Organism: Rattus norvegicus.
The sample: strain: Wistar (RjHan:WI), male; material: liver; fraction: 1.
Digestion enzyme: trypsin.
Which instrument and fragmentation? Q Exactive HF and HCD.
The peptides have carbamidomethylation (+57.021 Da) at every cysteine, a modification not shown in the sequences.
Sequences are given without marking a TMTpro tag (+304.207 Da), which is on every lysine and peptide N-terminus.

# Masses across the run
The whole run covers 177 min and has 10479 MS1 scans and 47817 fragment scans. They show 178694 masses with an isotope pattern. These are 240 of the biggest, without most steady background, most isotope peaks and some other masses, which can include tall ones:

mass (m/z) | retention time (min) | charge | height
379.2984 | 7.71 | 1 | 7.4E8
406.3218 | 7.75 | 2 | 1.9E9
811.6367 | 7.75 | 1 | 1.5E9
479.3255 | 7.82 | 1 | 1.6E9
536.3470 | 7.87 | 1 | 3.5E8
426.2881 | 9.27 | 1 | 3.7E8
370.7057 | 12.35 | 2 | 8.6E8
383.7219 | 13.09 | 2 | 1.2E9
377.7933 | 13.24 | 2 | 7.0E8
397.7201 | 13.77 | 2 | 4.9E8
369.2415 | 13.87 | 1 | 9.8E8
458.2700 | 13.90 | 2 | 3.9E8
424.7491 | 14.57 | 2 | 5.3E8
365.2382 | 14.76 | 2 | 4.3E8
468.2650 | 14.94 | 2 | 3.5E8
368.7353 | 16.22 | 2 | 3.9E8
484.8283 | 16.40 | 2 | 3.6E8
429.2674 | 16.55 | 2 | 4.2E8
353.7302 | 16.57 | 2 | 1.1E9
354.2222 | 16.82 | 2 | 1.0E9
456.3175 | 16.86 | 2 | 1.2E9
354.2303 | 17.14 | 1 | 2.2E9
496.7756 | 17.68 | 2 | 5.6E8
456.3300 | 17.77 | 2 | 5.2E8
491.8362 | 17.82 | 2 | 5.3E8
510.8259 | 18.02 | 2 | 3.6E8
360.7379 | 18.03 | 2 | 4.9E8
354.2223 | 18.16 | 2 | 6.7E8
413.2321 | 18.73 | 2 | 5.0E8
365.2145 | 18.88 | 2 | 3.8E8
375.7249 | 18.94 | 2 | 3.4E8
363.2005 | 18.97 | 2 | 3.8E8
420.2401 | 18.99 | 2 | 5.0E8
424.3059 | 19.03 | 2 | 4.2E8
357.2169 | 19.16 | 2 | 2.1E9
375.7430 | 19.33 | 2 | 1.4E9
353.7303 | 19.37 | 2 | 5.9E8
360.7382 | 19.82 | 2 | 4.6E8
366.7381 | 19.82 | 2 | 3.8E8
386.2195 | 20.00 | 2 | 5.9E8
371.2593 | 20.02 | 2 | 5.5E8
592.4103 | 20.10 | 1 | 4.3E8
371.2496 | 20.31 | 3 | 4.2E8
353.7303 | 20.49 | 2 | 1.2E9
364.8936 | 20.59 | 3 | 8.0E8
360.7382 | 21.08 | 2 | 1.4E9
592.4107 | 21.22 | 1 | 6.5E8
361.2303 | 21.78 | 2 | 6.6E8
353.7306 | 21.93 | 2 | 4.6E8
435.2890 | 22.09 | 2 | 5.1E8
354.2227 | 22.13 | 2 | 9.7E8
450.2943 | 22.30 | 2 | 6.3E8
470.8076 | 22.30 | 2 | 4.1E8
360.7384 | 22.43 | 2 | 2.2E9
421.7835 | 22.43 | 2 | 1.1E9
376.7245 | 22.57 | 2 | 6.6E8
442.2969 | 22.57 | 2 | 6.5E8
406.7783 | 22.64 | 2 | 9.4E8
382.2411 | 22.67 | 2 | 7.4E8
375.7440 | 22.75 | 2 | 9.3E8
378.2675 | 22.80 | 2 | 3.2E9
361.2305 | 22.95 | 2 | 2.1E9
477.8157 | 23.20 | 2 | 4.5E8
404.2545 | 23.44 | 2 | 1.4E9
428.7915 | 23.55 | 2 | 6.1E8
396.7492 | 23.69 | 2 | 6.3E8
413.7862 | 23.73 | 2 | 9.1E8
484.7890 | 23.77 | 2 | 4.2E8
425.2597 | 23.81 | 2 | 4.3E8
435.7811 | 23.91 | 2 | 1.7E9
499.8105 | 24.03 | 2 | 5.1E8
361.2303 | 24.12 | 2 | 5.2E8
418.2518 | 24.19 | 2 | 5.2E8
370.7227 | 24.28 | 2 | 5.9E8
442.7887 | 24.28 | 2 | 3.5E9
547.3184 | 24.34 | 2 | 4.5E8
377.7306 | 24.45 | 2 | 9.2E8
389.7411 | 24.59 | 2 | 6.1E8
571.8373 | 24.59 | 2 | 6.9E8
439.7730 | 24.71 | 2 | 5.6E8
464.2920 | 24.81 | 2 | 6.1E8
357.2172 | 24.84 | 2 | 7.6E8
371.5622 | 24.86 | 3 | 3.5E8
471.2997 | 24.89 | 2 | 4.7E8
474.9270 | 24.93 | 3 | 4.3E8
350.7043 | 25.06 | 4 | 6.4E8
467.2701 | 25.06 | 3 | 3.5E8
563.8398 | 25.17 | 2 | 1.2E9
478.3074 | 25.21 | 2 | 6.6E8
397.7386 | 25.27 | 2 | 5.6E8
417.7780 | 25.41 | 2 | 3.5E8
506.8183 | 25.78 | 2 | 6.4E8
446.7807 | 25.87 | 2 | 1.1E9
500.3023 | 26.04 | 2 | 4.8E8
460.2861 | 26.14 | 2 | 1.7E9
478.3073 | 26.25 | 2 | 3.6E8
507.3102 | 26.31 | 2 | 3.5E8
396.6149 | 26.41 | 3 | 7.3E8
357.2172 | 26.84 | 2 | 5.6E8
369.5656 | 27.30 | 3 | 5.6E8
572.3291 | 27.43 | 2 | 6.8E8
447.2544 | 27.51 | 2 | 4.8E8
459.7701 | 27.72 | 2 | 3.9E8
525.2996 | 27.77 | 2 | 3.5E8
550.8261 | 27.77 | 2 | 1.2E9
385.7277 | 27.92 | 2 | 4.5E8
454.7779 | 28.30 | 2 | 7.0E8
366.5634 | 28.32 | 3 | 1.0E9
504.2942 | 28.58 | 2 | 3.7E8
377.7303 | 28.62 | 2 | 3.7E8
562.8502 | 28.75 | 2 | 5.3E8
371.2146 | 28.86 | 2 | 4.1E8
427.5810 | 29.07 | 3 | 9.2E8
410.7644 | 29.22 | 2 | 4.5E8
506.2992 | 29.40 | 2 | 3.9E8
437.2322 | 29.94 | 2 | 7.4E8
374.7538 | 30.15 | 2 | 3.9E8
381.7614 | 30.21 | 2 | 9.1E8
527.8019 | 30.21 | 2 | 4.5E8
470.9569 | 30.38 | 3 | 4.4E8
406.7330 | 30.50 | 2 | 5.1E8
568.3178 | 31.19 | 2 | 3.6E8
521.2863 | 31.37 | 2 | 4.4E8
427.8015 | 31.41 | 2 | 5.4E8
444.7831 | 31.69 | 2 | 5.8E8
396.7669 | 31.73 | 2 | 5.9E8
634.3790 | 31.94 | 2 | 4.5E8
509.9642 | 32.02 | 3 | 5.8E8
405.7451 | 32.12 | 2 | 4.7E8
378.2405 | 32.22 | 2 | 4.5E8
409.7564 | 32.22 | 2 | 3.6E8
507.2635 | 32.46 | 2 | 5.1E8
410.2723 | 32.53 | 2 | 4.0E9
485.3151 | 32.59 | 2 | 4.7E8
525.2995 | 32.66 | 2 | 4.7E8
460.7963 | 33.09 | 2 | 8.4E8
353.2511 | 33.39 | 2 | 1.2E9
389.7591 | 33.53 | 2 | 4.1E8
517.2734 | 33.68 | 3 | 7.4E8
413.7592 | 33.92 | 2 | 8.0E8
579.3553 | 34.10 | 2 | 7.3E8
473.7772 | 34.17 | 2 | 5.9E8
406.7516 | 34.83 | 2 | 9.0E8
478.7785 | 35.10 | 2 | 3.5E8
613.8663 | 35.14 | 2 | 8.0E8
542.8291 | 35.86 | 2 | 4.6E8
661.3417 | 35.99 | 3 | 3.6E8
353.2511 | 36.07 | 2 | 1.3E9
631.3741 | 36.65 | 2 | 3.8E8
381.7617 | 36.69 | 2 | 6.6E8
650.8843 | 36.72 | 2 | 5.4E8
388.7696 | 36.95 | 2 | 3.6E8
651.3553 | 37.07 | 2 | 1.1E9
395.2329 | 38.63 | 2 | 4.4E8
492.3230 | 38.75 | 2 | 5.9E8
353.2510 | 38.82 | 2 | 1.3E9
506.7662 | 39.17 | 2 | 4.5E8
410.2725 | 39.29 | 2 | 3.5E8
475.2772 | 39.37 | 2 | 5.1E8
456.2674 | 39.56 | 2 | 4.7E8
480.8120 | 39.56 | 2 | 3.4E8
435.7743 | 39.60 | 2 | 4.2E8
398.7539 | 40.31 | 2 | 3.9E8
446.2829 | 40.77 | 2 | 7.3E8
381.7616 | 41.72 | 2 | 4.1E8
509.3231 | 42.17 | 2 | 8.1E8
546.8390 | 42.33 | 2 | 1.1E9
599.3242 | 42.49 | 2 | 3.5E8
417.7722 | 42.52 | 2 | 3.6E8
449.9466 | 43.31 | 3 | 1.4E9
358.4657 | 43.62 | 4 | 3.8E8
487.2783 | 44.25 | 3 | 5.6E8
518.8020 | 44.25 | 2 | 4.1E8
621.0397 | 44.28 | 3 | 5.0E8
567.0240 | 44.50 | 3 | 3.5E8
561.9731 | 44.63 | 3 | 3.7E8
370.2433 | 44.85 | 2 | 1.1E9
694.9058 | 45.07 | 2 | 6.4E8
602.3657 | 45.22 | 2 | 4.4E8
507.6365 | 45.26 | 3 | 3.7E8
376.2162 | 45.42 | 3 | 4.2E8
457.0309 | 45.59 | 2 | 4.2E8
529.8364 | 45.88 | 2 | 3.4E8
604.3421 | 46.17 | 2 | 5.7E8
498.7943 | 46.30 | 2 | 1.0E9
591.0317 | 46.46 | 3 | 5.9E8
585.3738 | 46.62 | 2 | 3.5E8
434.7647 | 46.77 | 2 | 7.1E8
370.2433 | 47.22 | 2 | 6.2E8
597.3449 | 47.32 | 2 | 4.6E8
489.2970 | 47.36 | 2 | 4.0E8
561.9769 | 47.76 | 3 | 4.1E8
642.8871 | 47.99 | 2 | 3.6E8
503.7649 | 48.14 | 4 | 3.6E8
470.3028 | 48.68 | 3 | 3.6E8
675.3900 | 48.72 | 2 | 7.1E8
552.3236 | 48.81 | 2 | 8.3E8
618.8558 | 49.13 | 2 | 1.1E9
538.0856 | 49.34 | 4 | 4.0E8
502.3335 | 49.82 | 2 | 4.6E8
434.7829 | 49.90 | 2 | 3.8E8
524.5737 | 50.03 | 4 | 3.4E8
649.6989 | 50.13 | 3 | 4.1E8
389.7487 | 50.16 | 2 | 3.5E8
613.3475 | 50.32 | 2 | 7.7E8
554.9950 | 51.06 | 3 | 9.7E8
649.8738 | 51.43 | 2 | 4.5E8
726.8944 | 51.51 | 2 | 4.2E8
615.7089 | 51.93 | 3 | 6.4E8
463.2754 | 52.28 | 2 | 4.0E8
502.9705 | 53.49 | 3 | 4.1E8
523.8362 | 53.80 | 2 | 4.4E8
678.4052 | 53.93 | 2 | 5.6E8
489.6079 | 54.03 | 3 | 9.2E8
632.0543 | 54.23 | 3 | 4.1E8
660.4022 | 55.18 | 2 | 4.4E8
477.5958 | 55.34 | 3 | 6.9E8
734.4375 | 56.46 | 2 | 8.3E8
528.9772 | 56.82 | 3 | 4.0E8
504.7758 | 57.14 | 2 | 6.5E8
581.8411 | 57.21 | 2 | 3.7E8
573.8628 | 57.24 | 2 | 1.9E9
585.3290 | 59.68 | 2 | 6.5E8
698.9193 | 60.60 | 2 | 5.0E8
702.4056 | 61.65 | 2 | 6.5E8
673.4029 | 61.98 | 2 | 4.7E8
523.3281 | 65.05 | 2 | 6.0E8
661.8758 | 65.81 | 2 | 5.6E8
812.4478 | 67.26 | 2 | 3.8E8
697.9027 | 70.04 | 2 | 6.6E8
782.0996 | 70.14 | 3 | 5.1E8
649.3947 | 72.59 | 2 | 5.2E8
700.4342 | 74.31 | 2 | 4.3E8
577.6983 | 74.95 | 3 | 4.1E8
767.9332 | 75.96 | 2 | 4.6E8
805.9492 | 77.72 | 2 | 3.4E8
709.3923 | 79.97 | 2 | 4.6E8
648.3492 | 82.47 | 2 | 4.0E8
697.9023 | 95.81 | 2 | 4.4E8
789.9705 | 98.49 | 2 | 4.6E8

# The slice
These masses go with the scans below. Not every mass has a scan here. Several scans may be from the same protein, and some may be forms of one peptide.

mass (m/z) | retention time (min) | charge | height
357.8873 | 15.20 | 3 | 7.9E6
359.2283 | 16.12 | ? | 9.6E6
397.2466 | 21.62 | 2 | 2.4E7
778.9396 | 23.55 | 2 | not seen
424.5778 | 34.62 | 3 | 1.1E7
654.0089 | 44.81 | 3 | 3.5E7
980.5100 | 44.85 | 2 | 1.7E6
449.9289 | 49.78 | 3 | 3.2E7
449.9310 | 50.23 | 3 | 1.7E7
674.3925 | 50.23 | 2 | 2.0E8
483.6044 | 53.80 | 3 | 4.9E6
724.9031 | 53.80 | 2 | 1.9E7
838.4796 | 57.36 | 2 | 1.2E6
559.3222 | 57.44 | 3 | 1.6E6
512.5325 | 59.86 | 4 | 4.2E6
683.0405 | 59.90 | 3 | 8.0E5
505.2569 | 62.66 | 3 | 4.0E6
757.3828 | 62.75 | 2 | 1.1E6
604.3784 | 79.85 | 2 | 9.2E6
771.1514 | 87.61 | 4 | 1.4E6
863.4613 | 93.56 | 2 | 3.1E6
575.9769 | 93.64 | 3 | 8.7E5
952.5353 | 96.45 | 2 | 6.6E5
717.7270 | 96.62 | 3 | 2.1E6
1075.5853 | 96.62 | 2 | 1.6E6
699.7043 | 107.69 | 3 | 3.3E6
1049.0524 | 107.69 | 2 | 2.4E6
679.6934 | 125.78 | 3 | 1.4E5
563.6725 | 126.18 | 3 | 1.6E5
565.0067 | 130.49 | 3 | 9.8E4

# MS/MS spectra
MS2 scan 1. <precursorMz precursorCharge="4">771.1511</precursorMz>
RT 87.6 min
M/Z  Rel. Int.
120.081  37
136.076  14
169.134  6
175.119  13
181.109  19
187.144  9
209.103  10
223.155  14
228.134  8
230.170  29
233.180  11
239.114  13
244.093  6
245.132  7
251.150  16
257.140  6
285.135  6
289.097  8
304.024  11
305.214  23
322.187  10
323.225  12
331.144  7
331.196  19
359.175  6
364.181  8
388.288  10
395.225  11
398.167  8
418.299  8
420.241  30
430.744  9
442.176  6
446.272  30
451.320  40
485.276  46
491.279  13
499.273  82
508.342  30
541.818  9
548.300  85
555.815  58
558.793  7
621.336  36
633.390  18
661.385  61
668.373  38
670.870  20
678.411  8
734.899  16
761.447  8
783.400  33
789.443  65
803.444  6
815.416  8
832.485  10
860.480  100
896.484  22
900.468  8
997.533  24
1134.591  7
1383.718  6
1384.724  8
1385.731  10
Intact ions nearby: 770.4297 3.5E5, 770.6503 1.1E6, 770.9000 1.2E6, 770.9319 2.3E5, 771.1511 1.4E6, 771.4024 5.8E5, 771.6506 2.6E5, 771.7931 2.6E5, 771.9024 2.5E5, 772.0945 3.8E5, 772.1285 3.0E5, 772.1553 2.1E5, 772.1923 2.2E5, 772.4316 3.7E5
First choice: DAGLQAHLMVQCLGFH[Oxidation]TPDCGK with an M+2 precursor - moderate; or DAGLQAHLMVQCLGFHTP[Oxidation]DCGK with an M+2 precursor - very weak
The peaks do not settle the modification site.
Source protein: S-methylmethionine--homocysteine S-methyltransferase BHMT2 (Bhmt2, Q68FT5)
Peaks accounted for (best match):
ion	m/z
imm. F	120.081
AH-CO internal	181.109
AH internal	209.103
HL-CO internal	223.155
VQ internal	228.134
LM internal	245.132
HL internal	251.150
QC internal	289.097
intact tag	305.214
AHL internal	322.187
CLG internal	331.144
MVQ internal	359.175
b1+	420.241
y1+	451.320
b2+	491.279
b7++	499.273
y2+	508.342
b3+	548.300
b8++	555.815
b9++	621.336
a4+	633.390
b4+	661.385
y3+	668.373
b10++	670.870
b11++	734.899
a5+	761.447
y4+	783.400
b5+	789.443
a6+	832.485
b6+	860.480
b7+	997.533

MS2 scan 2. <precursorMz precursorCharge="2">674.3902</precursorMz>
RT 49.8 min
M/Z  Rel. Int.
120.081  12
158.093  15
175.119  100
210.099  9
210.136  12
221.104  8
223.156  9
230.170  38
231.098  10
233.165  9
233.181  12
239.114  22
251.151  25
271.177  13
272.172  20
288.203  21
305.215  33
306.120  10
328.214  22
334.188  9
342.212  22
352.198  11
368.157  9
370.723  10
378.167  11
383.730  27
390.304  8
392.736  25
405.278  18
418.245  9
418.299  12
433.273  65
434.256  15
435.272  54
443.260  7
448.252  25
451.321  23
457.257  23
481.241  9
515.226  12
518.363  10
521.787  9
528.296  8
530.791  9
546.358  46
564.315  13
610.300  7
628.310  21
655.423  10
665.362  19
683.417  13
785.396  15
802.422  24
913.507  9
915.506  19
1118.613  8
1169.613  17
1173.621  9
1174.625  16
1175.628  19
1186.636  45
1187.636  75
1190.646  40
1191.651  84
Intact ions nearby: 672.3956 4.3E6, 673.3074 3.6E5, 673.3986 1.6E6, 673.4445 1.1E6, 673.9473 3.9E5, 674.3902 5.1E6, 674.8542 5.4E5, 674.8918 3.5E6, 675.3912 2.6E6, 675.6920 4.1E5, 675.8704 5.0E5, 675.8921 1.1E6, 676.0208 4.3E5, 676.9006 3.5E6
First choice: QLHTEFLR - very strong
Source protein: S-methylmethionine--homocysteine S-methyltransferase BHMT2 (Bhmt2, Q68FT5)
Peaks accounted for:
ion	m/z
imm. F	120.081
y1-NH3+	158.093
y1+	175.119
HT-H2O internal	221.104
LH-CO internal	223.156
TE internal	231.098
HT internal	239.114
LH internal	251.151
y2-NH3+	271.177
y2+	288.203
intact tag	305.215
LHT-H2O internal	334.188
LHT internal	352.198
HTE internal	368.157
TEF internal	378.167
b4-H2O++	383.730
b4++	392.736
a1+	405.278
y3-NH3+	418.245
b1+	433.273
y3+	435.272
b5-H2O++	448.252
b5++	457.257
LHTE internal	481.241
HTEF internal	515.226
a2+	518.363
b6-H2O++	521.787
b6++	530.791
b2+	546.358
y4+	564.315
a3+	655.423
y5+	665.362
b3+	683.417
y6-NH3+	785.396
y6+	802.422
b5+	913.507
y7+	915.506

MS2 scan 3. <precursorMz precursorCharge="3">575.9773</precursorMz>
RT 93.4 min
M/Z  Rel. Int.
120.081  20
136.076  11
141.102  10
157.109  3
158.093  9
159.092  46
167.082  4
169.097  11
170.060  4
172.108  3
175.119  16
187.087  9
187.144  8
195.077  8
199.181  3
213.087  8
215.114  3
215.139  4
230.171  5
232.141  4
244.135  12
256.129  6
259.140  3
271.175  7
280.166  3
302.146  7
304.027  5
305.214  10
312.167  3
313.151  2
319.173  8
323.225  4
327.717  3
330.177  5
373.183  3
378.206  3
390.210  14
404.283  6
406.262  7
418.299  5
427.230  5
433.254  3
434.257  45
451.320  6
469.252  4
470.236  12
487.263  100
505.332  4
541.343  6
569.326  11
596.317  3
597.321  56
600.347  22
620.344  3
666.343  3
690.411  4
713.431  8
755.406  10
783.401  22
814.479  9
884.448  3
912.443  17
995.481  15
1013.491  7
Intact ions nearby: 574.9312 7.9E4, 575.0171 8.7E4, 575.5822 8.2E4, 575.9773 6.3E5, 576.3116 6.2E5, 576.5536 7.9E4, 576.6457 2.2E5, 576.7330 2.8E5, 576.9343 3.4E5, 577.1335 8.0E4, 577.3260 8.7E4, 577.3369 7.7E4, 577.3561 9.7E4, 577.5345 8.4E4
First choice: EYWETLLPASGR - very strong
Source protein: S-methylmethionine--homocysteine S-methyltransferase BHMT2 (Bhmt2, Q68FT5)
Peaks accounted for:
ion	m/z
imm. Y	136.076
PA-CO internal	141.102
y1-H2O+	157.109
y1-NH3+	158.093
imm. W	159.092
PA internal	169.097
y1+	175.119
TL-CO internal	187.144
y2-NH3+	215.114
TL internal	215.139
y2+	232.141
y5++	244.135
PAS internal	256.129
y3-NH3+	302.146
intact tag	305.214
PASG internal	313.151
y3+	319.173
y4-NH3+	373.183
y4+	390.210
a1+	406.262
b1+	434.257
y5-H2O+	469.252
y5-NH3+	470.236
y5+	487.263
a2+	569.326
b2+	597.321
y6+	600.347
y7+	713.431
a3+	755.406
b3+	783.401
y8+	814.479
a4+	884.448
b4+	912.443
b5-H2O+	995.481
b5+	1013.491

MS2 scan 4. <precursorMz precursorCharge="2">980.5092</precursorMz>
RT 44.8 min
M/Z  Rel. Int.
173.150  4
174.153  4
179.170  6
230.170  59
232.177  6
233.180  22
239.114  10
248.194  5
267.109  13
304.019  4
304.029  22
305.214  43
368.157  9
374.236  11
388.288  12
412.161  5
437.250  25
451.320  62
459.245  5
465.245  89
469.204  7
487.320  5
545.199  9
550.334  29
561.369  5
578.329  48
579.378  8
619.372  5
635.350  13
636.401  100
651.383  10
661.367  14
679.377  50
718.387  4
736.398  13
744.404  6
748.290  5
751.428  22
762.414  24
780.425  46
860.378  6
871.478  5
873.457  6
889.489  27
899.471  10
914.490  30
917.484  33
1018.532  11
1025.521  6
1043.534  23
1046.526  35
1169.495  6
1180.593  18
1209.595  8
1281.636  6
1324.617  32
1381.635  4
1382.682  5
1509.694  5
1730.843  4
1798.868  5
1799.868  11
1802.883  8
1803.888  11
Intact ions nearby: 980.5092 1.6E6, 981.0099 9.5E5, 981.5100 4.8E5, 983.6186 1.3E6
First choice: CLTTHEYDGQK - very strong
Source protein: Biliverdin reductase B (Flavin reductase (NADPH)) (Predicted), isoform CRA_c (Blvrb_predicted, A6J9C7)
Peaks accounted for:
ion	m/z
TH internal	239.114
HE internal	267.109
intact tag	305.214
THE internal	368.157
a1+	437.250
y1+	451.320
b5++	459.245
b1+	465.245
TTHE internal	469.204
HEYD internal	545.199
a2+	550.334
y2-H2O+	561.369
b2+	578.329
y2+	579.378
y3-NH3+	619.372
y3+	636.401
a3+	651.383
b3-H2O+	661.367
b3+	679.377
y4+	751.428
b4-H2O+	762.414
b4+	780.425
a5+	889.489
b5-H2O+	899.471
y5+	914.490
b5+	917.484
a6+	1018.532
y6-H2O+	1025.521
y6+	1043.534
b6+	1046.526
y7+	1180.593
b7+	1209.595
y8+	1281.636
b8+	1324.617
b9+	1381.635
y9+	1382.682
b10+	1509.694

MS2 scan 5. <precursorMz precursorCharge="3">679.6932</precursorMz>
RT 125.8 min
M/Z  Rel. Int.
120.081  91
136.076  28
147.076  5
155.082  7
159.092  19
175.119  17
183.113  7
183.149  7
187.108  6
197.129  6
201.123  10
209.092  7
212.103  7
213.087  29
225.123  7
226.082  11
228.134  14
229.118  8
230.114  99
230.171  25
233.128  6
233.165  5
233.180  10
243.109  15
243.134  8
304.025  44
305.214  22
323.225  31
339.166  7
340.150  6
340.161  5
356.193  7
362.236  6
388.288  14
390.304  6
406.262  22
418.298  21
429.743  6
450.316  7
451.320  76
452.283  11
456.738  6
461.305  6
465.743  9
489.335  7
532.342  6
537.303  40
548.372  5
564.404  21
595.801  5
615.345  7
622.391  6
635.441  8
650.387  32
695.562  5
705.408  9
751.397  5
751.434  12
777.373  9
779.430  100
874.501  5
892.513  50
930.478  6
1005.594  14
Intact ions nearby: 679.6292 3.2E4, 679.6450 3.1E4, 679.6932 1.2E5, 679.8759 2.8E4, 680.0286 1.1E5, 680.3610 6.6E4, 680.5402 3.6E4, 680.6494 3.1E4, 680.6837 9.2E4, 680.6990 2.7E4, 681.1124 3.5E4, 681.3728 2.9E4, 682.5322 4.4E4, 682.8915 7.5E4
First choice: TMLELLNQLDGFQPN - very strong
Source protein: 26S proteasome regulatory subunit 6A (Psmc3, Q63569)
Peaks accounted for:
ion	m/z
imm. F	120.081
LD-CO internal	201.123
y2-H2O+	212.103
y2-NH3+	213.087
LE-H2O internal	225.123
LN internal	228.134
LD internal	229.118
y2+	230.114
NQ internal	243.109
LE internal	243.134
intact tag	305.214
y3-H2O+	340.161
LNQ internal	356.193
b1+	406.262
b2+	537.303
a3+	622.391
b3+	650.387
a4+	751.434
b4+	779.430
b5-H2O+	874.501
b5+	892.513
b6+	1005.594

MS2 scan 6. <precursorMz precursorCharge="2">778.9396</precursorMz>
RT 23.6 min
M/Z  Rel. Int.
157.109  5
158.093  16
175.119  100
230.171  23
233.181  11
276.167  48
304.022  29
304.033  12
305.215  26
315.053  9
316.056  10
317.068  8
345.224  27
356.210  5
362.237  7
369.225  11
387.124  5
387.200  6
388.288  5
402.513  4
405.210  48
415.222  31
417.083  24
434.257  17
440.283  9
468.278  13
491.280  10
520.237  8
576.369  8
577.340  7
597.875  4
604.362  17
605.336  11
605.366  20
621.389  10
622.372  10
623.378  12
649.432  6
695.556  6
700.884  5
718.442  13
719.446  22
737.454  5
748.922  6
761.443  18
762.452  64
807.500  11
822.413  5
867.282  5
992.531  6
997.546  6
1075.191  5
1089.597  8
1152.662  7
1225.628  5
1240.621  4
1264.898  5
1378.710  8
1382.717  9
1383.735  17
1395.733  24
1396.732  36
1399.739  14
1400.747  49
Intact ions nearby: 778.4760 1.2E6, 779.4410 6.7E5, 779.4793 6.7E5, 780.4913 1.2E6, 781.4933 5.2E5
First choice: YHKDETR - very strong
Source protein: S-methylmethionine--homocysteine S-methyltransferase BHMT2 (Bhmt2, Q68FT5)
Peaks accounted for:
ion	m/z
y1-H2O+	157.109
y1-NH3+	158.093
y1+	175.119
y2+	276.167
intact tag	305.215
y3-H2O+	387.200
y3+	405.210
a1+	440.283
b1+	468.278
y4+	520.237
a2+	577.340
b2+	605.336
y6+	1089.597
b4+	1152.662

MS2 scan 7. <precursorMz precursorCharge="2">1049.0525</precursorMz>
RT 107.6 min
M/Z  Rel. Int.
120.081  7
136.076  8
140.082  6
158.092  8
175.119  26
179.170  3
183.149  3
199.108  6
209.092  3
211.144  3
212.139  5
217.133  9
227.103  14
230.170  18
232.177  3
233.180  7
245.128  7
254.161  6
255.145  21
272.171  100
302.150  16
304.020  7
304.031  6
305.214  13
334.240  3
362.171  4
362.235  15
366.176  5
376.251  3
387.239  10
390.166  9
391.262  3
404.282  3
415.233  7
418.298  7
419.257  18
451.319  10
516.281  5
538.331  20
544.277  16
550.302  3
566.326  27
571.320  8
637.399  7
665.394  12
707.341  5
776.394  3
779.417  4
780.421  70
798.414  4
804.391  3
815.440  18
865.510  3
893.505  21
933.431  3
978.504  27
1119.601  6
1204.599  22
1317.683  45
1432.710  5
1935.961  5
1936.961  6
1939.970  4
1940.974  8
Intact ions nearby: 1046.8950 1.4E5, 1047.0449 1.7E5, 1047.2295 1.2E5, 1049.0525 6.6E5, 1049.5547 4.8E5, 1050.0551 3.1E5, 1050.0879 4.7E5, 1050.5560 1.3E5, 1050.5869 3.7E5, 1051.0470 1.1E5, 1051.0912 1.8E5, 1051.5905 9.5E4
First choice: GGFVDLPEYPFGLEPR - very strong
Source protein: S-methylmethionine--homocysteine S-methyltransferase BHMT2 (Bhmt2, Q68FT5)
Peaks accounted for:
ion	m/z
imm. F	120.081
imm. Y	136.076
y1-NH3+	158.092
y1+	175.119
LP-CO internal	183.149
PE-CO internal	199.108
PE-H2O internal	209.092
LP internal	211.144
PF-CO internal	217.133
PE internal	227.103
PF internal	245.128
y2-H2O+	254.161
y2-NH3+	255.145
y2+	272.171
PFG internal	302.150
intact tag	305.214
a1+	334.240
FVD internal	362.171
b1+	362.235
PEY internal	390.166
a2+	391.262
PFGL internal	415.233
b2+	419.257
a3+	538.331
PFGLE internal	544.277
b3+	566.326
y5+	571.320
a4+	637.399
b4+	665.394
b5+	780.421
y7-NH3+	798.414
y7+	815.440
a6+	865.510
b6+	893.505
y8+	978.504
b8+	1119.601
y10+	1204.599
y11+	1317.683
y12+	1432.710

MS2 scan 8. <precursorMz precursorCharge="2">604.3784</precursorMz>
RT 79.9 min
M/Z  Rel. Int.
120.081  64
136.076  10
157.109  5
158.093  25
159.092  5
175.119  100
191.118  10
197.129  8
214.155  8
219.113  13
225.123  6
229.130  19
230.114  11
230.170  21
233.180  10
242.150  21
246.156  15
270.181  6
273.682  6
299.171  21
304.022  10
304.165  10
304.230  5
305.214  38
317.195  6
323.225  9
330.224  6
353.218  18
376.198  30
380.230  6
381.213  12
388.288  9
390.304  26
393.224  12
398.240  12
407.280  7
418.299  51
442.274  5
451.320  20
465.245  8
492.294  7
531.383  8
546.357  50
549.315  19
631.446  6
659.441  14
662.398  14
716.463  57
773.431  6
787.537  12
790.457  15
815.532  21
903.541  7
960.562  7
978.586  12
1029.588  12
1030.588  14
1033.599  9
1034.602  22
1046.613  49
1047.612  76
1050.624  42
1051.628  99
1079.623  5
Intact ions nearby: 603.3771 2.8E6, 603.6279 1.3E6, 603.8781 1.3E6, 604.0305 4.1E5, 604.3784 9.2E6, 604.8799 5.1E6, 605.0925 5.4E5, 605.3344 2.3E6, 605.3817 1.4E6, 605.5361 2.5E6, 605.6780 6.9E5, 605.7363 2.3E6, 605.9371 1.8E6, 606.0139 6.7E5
First choice: LQLGVFAR - very strong
Source protein: S-methylmethionine--homocysteine S-methyltransferase BHMT2 (Bhmt2, Q68FT5)
Peaks accounted for:
ion	m/z
imm. F	120.081
y1-H2O+	157.109
y1-NH3+	158.093
y1+	175.119
FA-CO internal	191.118
QL-CO internal	214.155
FA internal	219.113
y2-NH3+	229.130
QL internal	242.150
y2+	246.156
LGV internal	270.181
QLG internal	299.171
GVF internal	304.165
intact tag	305.214
y3-NH3+	376.198
a1+	390.304
y3+	393.224
QLGV internal	398.240
b1+	418.299
y4+	492.294
b2+	546.357
y5+	549.315
a3+	631.446
b3+	659.441
y6+	662.398
b4+	716.463
y7-NH3+	773.431
a5+	787.537
y7+	790.457
b5+	815.532

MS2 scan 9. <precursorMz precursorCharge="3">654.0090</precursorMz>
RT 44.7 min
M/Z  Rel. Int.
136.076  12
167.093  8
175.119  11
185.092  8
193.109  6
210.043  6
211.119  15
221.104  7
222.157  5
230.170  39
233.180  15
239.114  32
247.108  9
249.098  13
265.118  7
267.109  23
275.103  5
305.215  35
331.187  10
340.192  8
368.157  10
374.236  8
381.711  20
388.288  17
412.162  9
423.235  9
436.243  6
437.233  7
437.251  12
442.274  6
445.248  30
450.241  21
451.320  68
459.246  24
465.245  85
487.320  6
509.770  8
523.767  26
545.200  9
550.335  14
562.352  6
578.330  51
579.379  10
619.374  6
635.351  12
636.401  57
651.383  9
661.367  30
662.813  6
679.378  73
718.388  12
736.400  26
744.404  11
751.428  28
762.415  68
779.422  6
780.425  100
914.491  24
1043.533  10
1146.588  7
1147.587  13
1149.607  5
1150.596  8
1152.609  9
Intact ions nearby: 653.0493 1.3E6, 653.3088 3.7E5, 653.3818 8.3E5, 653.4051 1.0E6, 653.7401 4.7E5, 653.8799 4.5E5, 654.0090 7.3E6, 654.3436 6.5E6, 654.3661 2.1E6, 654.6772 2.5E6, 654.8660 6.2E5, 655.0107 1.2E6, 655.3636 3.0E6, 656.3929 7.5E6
The same neutral mass as scan 4, in a different charge state and at about the same time. Shared peaks include scan 4's b4+, b5++, y1+, y2+, y3+, y4+, y5+ and y6+.
First choice: CLTTHEYDGQK - very strong
Source protein: Biliverdin reductase B (Flavin reductase (NADPH)) (Predicted), isoform CRA_c (Blvrb_predicted, A6J9C7)
Peaks accounted for:
ion	m/z
imm. Y	136.076
TH-CO internal	211.119
TH-H2O internal	221.104
TH internal	239.114
HE-H2O internal	249.098
HE internal	267.109
intact tag	305.215
THE internal	368.157
a1+	437.251
b5-H2O++	450.241
y1+	451.320
b5++	459.246
b1+	465.245
b6++	523.767
HEYD internal	545.200
a2+	550.335
y2-NH3+	562.352
b2+	578.330
y2+	579.379
y3-NH3+	619.374
y3+	636.401
a3+	651.383
b3-H2O+	661.367
b8++	662.813
b3+	679.378
y4+	751.428
b4-H2O+	762.415
b4+	780.425
y5+	914.491
y6+	1043.533

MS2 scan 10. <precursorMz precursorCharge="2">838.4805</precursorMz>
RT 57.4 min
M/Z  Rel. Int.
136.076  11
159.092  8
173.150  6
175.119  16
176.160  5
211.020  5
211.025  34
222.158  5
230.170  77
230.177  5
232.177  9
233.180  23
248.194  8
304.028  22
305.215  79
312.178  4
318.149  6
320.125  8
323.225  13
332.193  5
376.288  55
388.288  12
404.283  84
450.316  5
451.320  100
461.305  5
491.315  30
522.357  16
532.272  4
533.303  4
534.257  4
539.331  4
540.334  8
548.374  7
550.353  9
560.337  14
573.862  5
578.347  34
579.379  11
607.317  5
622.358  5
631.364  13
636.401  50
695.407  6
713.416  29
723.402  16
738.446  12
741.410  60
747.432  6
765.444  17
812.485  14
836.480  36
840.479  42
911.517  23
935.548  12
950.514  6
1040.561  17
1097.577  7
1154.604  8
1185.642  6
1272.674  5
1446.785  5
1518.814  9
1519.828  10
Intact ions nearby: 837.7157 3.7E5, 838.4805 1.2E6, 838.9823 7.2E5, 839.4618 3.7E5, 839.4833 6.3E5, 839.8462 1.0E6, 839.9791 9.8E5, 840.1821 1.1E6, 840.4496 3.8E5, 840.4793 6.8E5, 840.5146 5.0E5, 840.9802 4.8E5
First choice: VSSYVAEGGAK - very strong
Source protein: Aldehyde dehydrogenase family 16 member A1 (Aldh16a1, Q3T1L0)
Peaks accounted for:
ion	m/z
imm. Y	136.076
intact tag	305.215
a1+	376.288
b1+	404.283
y1+	451.320
b2+	491.315
y2+	522.357
a3+	550.353
b3-H2O+	560.337
b3+	578.347
y3+	579.379
y4+	636.401
a4+	713.416
b4-H2O+	723.402
b4+	741.410
y5-H2O+	747.432
y5+	765.444
a5+	812.485
y6+	836.480
b5+	840.479
b6+	911.517
y7+	935.548
b7+	1040.561
b8+	1097.577
b9+	1154.604
y9+	1185.642
y10+	1272.674

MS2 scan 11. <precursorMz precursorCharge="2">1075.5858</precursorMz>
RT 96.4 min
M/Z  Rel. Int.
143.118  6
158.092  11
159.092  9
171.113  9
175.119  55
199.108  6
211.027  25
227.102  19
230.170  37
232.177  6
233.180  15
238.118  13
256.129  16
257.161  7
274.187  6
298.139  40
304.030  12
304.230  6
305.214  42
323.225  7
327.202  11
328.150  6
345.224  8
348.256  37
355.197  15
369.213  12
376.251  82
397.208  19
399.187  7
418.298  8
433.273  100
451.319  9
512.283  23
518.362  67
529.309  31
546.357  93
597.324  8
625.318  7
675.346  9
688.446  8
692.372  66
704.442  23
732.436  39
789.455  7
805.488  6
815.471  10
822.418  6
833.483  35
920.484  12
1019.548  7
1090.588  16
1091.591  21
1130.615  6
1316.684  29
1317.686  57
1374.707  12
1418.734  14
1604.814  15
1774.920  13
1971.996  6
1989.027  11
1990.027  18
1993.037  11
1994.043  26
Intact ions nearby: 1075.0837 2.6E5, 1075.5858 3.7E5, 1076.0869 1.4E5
First choice: AGLWTPEAVVEYPSAVR with an M+1 precursor - very strong
Source protein: S-methylmethionine--homocysteine S-methyltransferase BHMT2 (Bhmt2, Q68FT5)
Peaks accounted for:
ion	m/z
GL-CO internal	143.118
y1-NH3+	158.092
imm. W	159.092
GL internal	171.113
y1+	175.119
TP internal	199.108
PE internal	227.102
PSA-H2O internal	238.118
PSA internal	256.129
y2-NH3+	257.161
y2+	274.187
PEA internal	298.139
intact tag	305.214
TPE internal	328.150
y3+	345.224
a1+	348.256
PSAV internal	355.197
b1+	376.251
PEAV internal	397.208
TPEA internal	399.187
b2+	433.273
y5-NH3+	512.283
a3+	518.362
y5+	529.309
b3+	546.357
PEAVVE internal	625.318
y6-NH3+	675.346
y6+	692.372
a4+	704.442
b4+	732.436
a5+	805.488
b5-H2O+	815.471
b5+	833.483
y8+	920.484
y9+	1019.548
y10+	1090.588
y10+ isotope	1091.591
b8+	1130.615
y12+	1316.684
y12+ isotope	1317.686

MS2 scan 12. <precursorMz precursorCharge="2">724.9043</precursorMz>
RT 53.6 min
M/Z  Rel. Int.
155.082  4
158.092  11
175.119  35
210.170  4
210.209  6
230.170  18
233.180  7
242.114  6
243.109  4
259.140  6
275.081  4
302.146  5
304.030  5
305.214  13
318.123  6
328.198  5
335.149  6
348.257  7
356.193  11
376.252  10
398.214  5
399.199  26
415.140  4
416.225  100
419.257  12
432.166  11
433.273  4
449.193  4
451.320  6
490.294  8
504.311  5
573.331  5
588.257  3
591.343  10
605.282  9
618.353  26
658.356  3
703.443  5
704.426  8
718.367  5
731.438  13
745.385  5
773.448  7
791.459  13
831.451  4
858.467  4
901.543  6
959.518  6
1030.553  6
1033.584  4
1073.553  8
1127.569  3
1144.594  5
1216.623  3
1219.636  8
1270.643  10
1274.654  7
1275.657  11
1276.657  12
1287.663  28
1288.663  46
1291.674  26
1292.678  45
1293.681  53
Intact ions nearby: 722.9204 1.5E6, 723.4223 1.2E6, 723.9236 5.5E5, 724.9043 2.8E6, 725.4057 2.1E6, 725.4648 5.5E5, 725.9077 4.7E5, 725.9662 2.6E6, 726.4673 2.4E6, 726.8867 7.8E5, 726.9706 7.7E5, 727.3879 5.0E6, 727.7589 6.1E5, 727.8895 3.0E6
First choice: AGANIIGVNCR - very strong
Source protein: S-methylmethionine--homocysteine S-methyltransferase BHMT2 (Bhmt2, Q68FT5)
Peaks accounted for:
ion	m/z
y1-NH3+	158.092
y1+	175.119
GAN internal	243.109
intact tag	305.214
y2-NH3+	318.123
y2+	335.149
a1+	348.257
GANI internal	356.193
b1+	376.252
y7++	416.225
y3-NH3+	432.166
b2+	433.273
y3+	449.193
b3+	504.311
y5-NH3+	588.257
y5+	605.282
b4+	618.353
a5+	703.443
y6+	718.367
b5+	731.438
y7+	831.451
b7+	901.543
y10+	1073.553

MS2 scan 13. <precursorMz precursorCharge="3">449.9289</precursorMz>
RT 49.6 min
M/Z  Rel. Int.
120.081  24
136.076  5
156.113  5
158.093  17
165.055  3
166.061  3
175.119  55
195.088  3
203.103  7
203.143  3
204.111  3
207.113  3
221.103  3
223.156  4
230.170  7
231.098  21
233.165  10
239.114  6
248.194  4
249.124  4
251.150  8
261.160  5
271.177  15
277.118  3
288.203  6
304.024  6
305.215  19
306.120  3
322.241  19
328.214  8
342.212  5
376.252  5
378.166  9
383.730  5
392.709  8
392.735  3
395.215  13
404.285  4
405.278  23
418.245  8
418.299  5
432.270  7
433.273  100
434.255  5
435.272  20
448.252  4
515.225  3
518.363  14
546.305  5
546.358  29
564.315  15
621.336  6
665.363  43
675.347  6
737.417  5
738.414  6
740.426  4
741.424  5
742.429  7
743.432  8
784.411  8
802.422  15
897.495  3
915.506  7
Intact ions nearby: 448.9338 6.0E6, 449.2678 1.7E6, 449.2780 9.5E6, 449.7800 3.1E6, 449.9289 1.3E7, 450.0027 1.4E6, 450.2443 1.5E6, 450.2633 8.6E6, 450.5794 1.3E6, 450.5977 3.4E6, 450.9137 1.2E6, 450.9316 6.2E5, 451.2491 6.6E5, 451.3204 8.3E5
Same neutral mass as scan 2, in a different charge state and at about the same time. Recurring here: that scan's b4++, y1+, y2+, y3+, y4+, y5+, y6+ and y7+.
First choice: QLHTEFLR - very strong
Source protein: S-methylmethionine--homocysteine S-methyltransferase BHMT2 (Bhmt2, Q68FT5)
Peaks accounted for:
ion	m/z
imm. F	120.081
y1-NH3+	158.093
y1+	175.119
TE-CO internal	203.103
HT-H2O internal	221.103
LH-CO internal	223.156
TE internal	231.098
FL-CO internal	233.165
HT internal	239.114
EF-CO internal	249.124
LH internal	251.150
FL internal	261.160
y2-NH3+	271.177
EF internal	277.118
y2+	288.203
intact tag	305.215
b3++	342.212
TEF internal	378.166
b4-H2O++	383.730
y6-H2O++	392.709
b4++	392.735
a1+	405.278
y3-NH3+	418.245
b1+	433.273
y3+	435.272
b5-H2O++	448.252
HTEF internal	515.225
a2+	518.363
y4-H2O+	546.305
b2+	546.358
y4+	564.315
y5+	665.363
y6-H2O+	784.411
y6+	802.422
y7-H2O+	897.495
y7+	915.506

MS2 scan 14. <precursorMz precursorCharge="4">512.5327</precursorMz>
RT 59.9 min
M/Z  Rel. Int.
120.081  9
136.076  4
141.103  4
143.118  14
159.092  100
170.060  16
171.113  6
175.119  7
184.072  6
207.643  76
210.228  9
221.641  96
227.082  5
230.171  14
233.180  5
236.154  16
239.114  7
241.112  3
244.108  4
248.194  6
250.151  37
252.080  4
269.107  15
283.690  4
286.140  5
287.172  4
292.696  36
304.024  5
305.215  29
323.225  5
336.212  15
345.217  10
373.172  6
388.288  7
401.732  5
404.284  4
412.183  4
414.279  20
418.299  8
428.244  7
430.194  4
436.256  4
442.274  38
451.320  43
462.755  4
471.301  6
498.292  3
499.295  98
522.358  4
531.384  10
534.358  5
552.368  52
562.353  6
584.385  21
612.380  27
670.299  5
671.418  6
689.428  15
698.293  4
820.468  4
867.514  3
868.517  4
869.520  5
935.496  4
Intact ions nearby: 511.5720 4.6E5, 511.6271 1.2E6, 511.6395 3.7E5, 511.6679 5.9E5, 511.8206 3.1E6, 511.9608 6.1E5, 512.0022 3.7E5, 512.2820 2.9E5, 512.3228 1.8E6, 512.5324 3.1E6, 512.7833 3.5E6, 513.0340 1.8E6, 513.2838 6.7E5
First choice: HGIWGSGLDMHTK - very strong
Source protein: S-methylmethionine--homocysteine S-methyltransferase BHMT2 (Bhmt2, Q68FT5)
Peaks accounted for:
ion	m/z
GI-CO internal	143.118
imm. W	159.092
GI internal	171.113
b1++	221.641
HT internal	239.114
MH-CO internal	241.112
WG internal	244.108
b2++	250.151
MH internal	269.107
GLD internal	286.140
intact tag	305.215
y3-H2O++	336.212
y3++	345.217
SGLD internal	373.172
y4-H2O++	401.732
a1+	414.279
b5++	428.244
b1+	442.274
y1+	451.320
b6-H2O++	462.755
a2+	471.301
b2+	499.295
y2-H2O+	534.358
y2+	552.368
a3+	584.385
b3+	612.380
y3-H2O+	671.418
y3+	689.428
y4+	820.468
y5+	935.496

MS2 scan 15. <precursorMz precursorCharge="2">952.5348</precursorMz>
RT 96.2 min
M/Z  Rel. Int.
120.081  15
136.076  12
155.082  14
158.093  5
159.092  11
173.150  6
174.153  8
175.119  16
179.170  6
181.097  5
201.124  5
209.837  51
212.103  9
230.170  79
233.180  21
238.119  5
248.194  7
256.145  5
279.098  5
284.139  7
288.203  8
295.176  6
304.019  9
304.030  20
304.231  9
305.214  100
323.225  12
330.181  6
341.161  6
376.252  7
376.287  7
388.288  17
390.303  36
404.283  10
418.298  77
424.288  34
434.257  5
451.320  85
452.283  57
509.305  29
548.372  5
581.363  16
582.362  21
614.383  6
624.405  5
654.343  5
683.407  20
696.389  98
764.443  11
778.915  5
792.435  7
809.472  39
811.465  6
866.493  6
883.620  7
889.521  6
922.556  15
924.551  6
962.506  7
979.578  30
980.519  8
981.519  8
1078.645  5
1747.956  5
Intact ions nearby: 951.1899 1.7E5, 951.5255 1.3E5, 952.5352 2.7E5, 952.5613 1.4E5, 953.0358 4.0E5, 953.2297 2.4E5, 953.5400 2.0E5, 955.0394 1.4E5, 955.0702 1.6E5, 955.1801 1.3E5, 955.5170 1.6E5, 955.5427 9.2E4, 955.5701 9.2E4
First choice: FGPWTSLQTMK - very strong
Source protein: S-methylmethionine--homocysteine S-methyltransferase BHMT2 (Bhmt2, Q68FT5)
Peaks accounted for:
ion	m/z
imm. F	120.081
imm. W	159.092
intact tag	305.214
GPW internal	341.161
a1+	424.288
y1+	451.320
b1+	452.283
b2+	509.305
y2+	582.362
y3+	683.407
a4+	764.443
b4+	792.435
y4+	811.465
y5+	924.551
b6-H2O+	962.506
b6+	980.519
b6+ isotope	981.519

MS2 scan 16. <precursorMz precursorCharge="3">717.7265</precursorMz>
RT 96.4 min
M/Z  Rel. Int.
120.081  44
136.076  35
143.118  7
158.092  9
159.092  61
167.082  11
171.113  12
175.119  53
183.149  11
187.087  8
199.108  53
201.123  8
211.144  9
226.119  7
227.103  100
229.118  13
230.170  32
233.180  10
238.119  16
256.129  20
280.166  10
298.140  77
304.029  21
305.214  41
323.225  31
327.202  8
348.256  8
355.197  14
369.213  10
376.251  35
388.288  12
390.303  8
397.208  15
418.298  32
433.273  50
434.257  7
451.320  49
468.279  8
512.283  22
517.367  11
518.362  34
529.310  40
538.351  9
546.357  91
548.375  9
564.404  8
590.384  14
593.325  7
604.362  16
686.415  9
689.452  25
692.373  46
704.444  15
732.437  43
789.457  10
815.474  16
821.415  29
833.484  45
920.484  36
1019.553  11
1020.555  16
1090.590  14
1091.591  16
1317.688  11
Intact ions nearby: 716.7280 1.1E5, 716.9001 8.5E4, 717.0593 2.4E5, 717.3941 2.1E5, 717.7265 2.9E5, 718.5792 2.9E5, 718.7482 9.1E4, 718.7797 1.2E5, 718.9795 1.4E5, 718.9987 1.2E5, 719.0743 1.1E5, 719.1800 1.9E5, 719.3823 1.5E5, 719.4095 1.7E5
First choice: AGLWTPEAVVEYPSAVR with an M+2 precursor - very strong
Source protein: S-methylmethionine--homocysteine S-methyltransferase BHMT2 (Bhmt2, Q68FT5)
Peaks accounted for:
ion	m/z
imm. Y	136.076
GL-CO internal	143.118
y1-NH3+	158.092
imm. W	159.092
GL internal	171.113
y1+	175.119
TP internal	199.108
VE-CO internal	201.123
PE internal	227.103
VE internal	229.118
PSA-H2O internal	238.119
PSA internal	256.129
PEA internal	298.140
intact tag	305.214
a1+	348.256
PSAV internal	355.197
b1+	376.251
PEAV internal	397.208
b2+	433.273
y5-NH3+	512.283
a3+	518.362
y5+	529.310
b3+	546.357
y6+	692.373
a4+	704.444
b4+	732.437
b5-H2O+	815.474
y7+	821.415
b5+	833.484
y8+	920.484
y9+	1019.553
y9+ isotope	1020.555
y10+	1090.590
y10+ isotope	1091.591

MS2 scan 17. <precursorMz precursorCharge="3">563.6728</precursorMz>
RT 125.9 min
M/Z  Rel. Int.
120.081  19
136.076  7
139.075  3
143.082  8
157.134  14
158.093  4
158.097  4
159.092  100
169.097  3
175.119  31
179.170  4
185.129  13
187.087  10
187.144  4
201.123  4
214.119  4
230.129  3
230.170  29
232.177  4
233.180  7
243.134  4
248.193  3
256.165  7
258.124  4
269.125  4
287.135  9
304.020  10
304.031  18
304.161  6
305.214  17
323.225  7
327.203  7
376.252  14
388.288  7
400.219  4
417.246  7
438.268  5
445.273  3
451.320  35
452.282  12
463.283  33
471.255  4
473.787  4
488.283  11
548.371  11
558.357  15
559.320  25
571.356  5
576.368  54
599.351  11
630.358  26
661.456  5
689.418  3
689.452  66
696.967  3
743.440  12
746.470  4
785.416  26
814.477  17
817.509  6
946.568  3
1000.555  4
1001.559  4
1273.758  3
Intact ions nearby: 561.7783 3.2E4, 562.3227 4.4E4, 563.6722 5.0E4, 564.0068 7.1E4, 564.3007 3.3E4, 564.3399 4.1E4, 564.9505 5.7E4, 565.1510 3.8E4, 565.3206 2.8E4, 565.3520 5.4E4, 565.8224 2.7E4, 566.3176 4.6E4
First choice: ASLLWALAAALER - very strong
Source protein: Aldehyde dehydrogenase family 16 member A1 (Aldh16a1, Q3T1L0)
Peaks accounted for:
ion	m/z
AA internal	143.082
AL-CO internal	157.134
y1-NH3+	158.093
imm. W	159.092
y1+	175.119
AL internal	185.129
SL internal	201.123
AAA internal	214.119
WA-CO internal	230.129
LE internal	243.134
ALA internal	256.165
WA internal	258.124
y2-NH3+	287.135
y2+	304.161
intact tag	305.214
ALAA internal	327.203
b1+	376.252
y3-NH3+	400.219
y3+	417.246
b2-H2O+	445.273
b2+	463.283
y4-NH3+	471.255
y4+	488.283
a3+	548.371
b3-H2O+	558.357
y5+	559.320
b3+	576.368
y6+	630.358
a4+	661.456
b4+	689.452
y7+	743.440
y8+	814.477
b6+	946.568
y9+	1000.555
y9+ isotope	1001.559

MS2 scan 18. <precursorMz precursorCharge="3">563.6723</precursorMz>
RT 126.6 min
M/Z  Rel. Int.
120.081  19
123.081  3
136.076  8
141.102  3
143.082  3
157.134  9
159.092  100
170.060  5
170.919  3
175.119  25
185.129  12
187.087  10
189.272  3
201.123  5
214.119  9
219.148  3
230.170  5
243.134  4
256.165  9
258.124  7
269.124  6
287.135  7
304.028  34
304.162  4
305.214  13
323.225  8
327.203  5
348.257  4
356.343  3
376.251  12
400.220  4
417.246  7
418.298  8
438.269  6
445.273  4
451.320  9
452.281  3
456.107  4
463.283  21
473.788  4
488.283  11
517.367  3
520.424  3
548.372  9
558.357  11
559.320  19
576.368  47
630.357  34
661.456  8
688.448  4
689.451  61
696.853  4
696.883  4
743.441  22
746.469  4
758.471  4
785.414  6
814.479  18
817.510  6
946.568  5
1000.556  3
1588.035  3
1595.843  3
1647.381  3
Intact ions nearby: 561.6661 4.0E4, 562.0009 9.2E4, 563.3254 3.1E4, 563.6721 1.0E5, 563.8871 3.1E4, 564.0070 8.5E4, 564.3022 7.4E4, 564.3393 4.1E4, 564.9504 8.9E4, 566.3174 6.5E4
Same precursor as scan 17. Shared peaks include scan 17's y2+, y3+, y4+, y5+, y6+, y7+, y8+ and y9+.
First choice: ASLLWALAAALER - very strong
Source protein: Aldehyde dehydrogenase family 16 member A1 (Aldh16a1, Q3T1L0)
Peaks accounted for:
ion	m/z
AA internal	143.082
AL-CO internal	157.134
imm. W	159.092
y1+	175.119
AL internal	185.129
SL internal	201.123
AAA internal	214.119
LE internal	243.134
ALA internal	256.165
WA internal	258.124
y2-NH3+	287.135
y2+	304.162
intact tag	305.214
ALAA internal	327.203
a1+	348.257
b1+	376.251
y3-NH3+	400.220
y3+	417.246
b2-H2O+	445.273
b2+	463.283
y4+	488.283
a3+	548.372
b3-H2O+	558.357
y5+	559.320
b3+	576.368
y6+	630.357
a4+	661.456
b4+	689.451
y7+	743.441
y8+	814.479
b6+	946.568
y9+	1000.556

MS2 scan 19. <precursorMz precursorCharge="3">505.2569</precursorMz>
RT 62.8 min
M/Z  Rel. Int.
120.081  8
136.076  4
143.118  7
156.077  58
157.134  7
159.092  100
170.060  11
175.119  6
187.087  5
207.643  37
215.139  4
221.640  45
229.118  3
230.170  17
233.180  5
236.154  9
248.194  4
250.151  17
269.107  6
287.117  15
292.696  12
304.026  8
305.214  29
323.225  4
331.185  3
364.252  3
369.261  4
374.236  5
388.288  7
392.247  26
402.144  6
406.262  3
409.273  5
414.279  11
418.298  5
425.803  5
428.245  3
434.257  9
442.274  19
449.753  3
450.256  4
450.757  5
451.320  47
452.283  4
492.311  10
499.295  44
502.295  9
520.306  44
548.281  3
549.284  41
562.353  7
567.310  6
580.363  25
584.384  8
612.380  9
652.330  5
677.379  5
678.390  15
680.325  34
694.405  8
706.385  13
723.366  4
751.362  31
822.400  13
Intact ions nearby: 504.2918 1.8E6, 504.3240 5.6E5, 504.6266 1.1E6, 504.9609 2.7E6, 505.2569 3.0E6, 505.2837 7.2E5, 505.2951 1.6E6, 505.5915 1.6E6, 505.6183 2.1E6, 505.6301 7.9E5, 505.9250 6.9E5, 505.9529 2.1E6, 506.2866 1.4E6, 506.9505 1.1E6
Compared with scan 14, this peptide measures about 533.35 Da lighter. Shared peaks include scan 14's b1+, b1++, b2+, b2++, b3+ and b5++. Moved by the same mass: that scan's y3+ to 156.077 (y1+ here), y4+ to 287.117 (y2+ here), y5+ to 402.144 (y3+ here).
First choice: HGIWGSGLDMH - very strong
Source protein: S-methylmethionine--homocysteine S-methyltransferase BHMT2 (Bhmt2, Q68FT5)
Peaks accounted for:
ion	m/z
y1+	156.077
imm. W	159.092
b1++	221.640
b2++	250.151
y2-H2O+	269.107
y2+	287.117
intact tag	305.214
y3+	402.144
a1+	414.279
b5++	428.245
b1+	442.274
b2+	499.295
a3+	584.384
b3+	612.380

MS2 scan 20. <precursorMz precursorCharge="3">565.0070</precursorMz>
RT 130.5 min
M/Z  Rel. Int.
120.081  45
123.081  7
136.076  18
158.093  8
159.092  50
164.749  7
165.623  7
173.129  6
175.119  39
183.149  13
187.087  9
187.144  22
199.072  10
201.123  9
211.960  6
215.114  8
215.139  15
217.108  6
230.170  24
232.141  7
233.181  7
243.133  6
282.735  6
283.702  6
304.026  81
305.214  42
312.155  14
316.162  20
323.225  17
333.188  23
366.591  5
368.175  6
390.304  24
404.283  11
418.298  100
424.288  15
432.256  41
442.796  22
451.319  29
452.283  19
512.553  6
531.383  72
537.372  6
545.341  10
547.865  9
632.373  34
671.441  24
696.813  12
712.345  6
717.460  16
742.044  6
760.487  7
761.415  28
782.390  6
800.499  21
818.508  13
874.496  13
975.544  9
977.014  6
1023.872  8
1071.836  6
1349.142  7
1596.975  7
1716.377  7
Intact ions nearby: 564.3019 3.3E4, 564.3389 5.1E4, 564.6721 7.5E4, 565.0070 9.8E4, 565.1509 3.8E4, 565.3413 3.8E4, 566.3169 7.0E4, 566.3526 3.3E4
First choice: LLWTLESLVTGR with an M+1 precursor - very strong
Source protein: Aldehyde dehydrogenase family 16 member A1 (Aldh16a1, Q3T1L0)
Peaks accounted for:
ion	m/z
y1-NH3+	158.093
imm. W	159.092
SL-CO internal	173.129
y1+	175.119
TL-CO internal	187.144
SL internal	201.123
y2-NH3+	215.114
TL internal	215.139
y2+	232.141
LE internal	243.133
intact tag	305.214
y3-NH3+	316.162
y3+	333.188
a1+	390.304
b1+	418.298
y4+	432.256
b2+	531.383
y5+	545.341
y6+	632.373
b3+	717.460
y7+	761.415
b4-H2O+	800.499
b4+	818.508
y8+	874.496
y9+	975.544

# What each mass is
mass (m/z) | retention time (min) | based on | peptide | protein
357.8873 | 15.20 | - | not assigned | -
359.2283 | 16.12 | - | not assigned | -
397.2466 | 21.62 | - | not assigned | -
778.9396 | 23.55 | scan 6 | YHKDETR | Bhmt2
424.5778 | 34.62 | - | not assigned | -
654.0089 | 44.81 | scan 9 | CLTTHEYDGQK | Biliverdin reductase B (Flavin reductase (NADPH)) (Predicted), isoform CRA_c (A6J9C7)
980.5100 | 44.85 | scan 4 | CLTTHEYDGQK | Biliverdin reductase B (Flavin reductase (NADPH)) (Predicted), isoform CRA_c (A6J9C7)
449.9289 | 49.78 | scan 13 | QLHTEFLR | Bhmt2
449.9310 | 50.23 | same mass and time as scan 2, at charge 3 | QLHTEFLR | Bhmt2
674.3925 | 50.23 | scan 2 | QLHTEFLR | Bhmt2
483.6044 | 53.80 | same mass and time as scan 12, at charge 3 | AGANIIGVNCR | Bhmt2
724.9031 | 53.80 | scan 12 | AGANIIGVNCR | Bhmt2
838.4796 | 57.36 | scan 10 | VSSYVAEGGAK | Aldh16a1
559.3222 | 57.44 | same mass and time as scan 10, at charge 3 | VSSYVAEGGAK | Aldh16a1
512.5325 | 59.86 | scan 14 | HGIWGSGLDMHTK | Bhmt2
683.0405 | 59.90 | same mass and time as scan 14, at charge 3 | HGIWGSGLDMHTK | Bhmt2
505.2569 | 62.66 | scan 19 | HGIWGSGLDMH | Bhmt2
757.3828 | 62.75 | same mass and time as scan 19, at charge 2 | HGIWGSGLDMH | Bhmt2
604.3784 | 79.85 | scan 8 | LQLGVFAR | Bhmt2
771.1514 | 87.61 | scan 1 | DAGLQAHLMVQCLGFH[Oxidation]TPDCGK with an M+2 precursor (site uncertain) | Bhmt2
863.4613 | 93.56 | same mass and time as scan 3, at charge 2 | EYWETLLPASGR | Bhmt2
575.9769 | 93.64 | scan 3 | EYWETLLPASGR | Bhmt2
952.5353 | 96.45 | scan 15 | FGPWTSLQTMK | Bhmt2
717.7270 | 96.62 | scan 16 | AGLWTPEAVVEYPSAVR with an M+2 precursor | Bhmt2
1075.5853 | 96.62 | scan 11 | AGLWTPEAVVEYPSAVR with an M+1 precursor | Bhmt2
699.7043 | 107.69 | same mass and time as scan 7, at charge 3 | GGFVDLPEYPFGLEPR | Bhmt2
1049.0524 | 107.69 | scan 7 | GGFVDLPEYPFGLEPR | Bhmt2
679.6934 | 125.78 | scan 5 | TMLELLNQLDGFQPN | Psmc3
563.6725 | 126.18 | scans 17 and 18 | ASLLWALAAALER | Aldh16a1
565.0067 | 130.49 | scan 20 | LLWTLESLVTGR with an M+1 precursor | Aldh16a1

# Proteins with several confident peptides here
- Scans 1, 2, 3, 6, 7, 8, 11, 12, 13, 14, 15, 16 and 19: 11 peptides of S-methylmethionine--homocysteine S-methyltransferase BHMT2 (Bhmt2, Q68FT5). These scans cover residues 41-65, 121-127, 134-141, 199-220, 228-265, 319-331 and 341-352 of its 363 residues.
- Scans 10, 17, 18 and 20: 3 peptides of Aldehyde dehydrogenase family 16 member A1 (Aldh16a1, Q3T1L0). These scans cover residues 118-129, 554-564 and 589-601 of its 802 residues.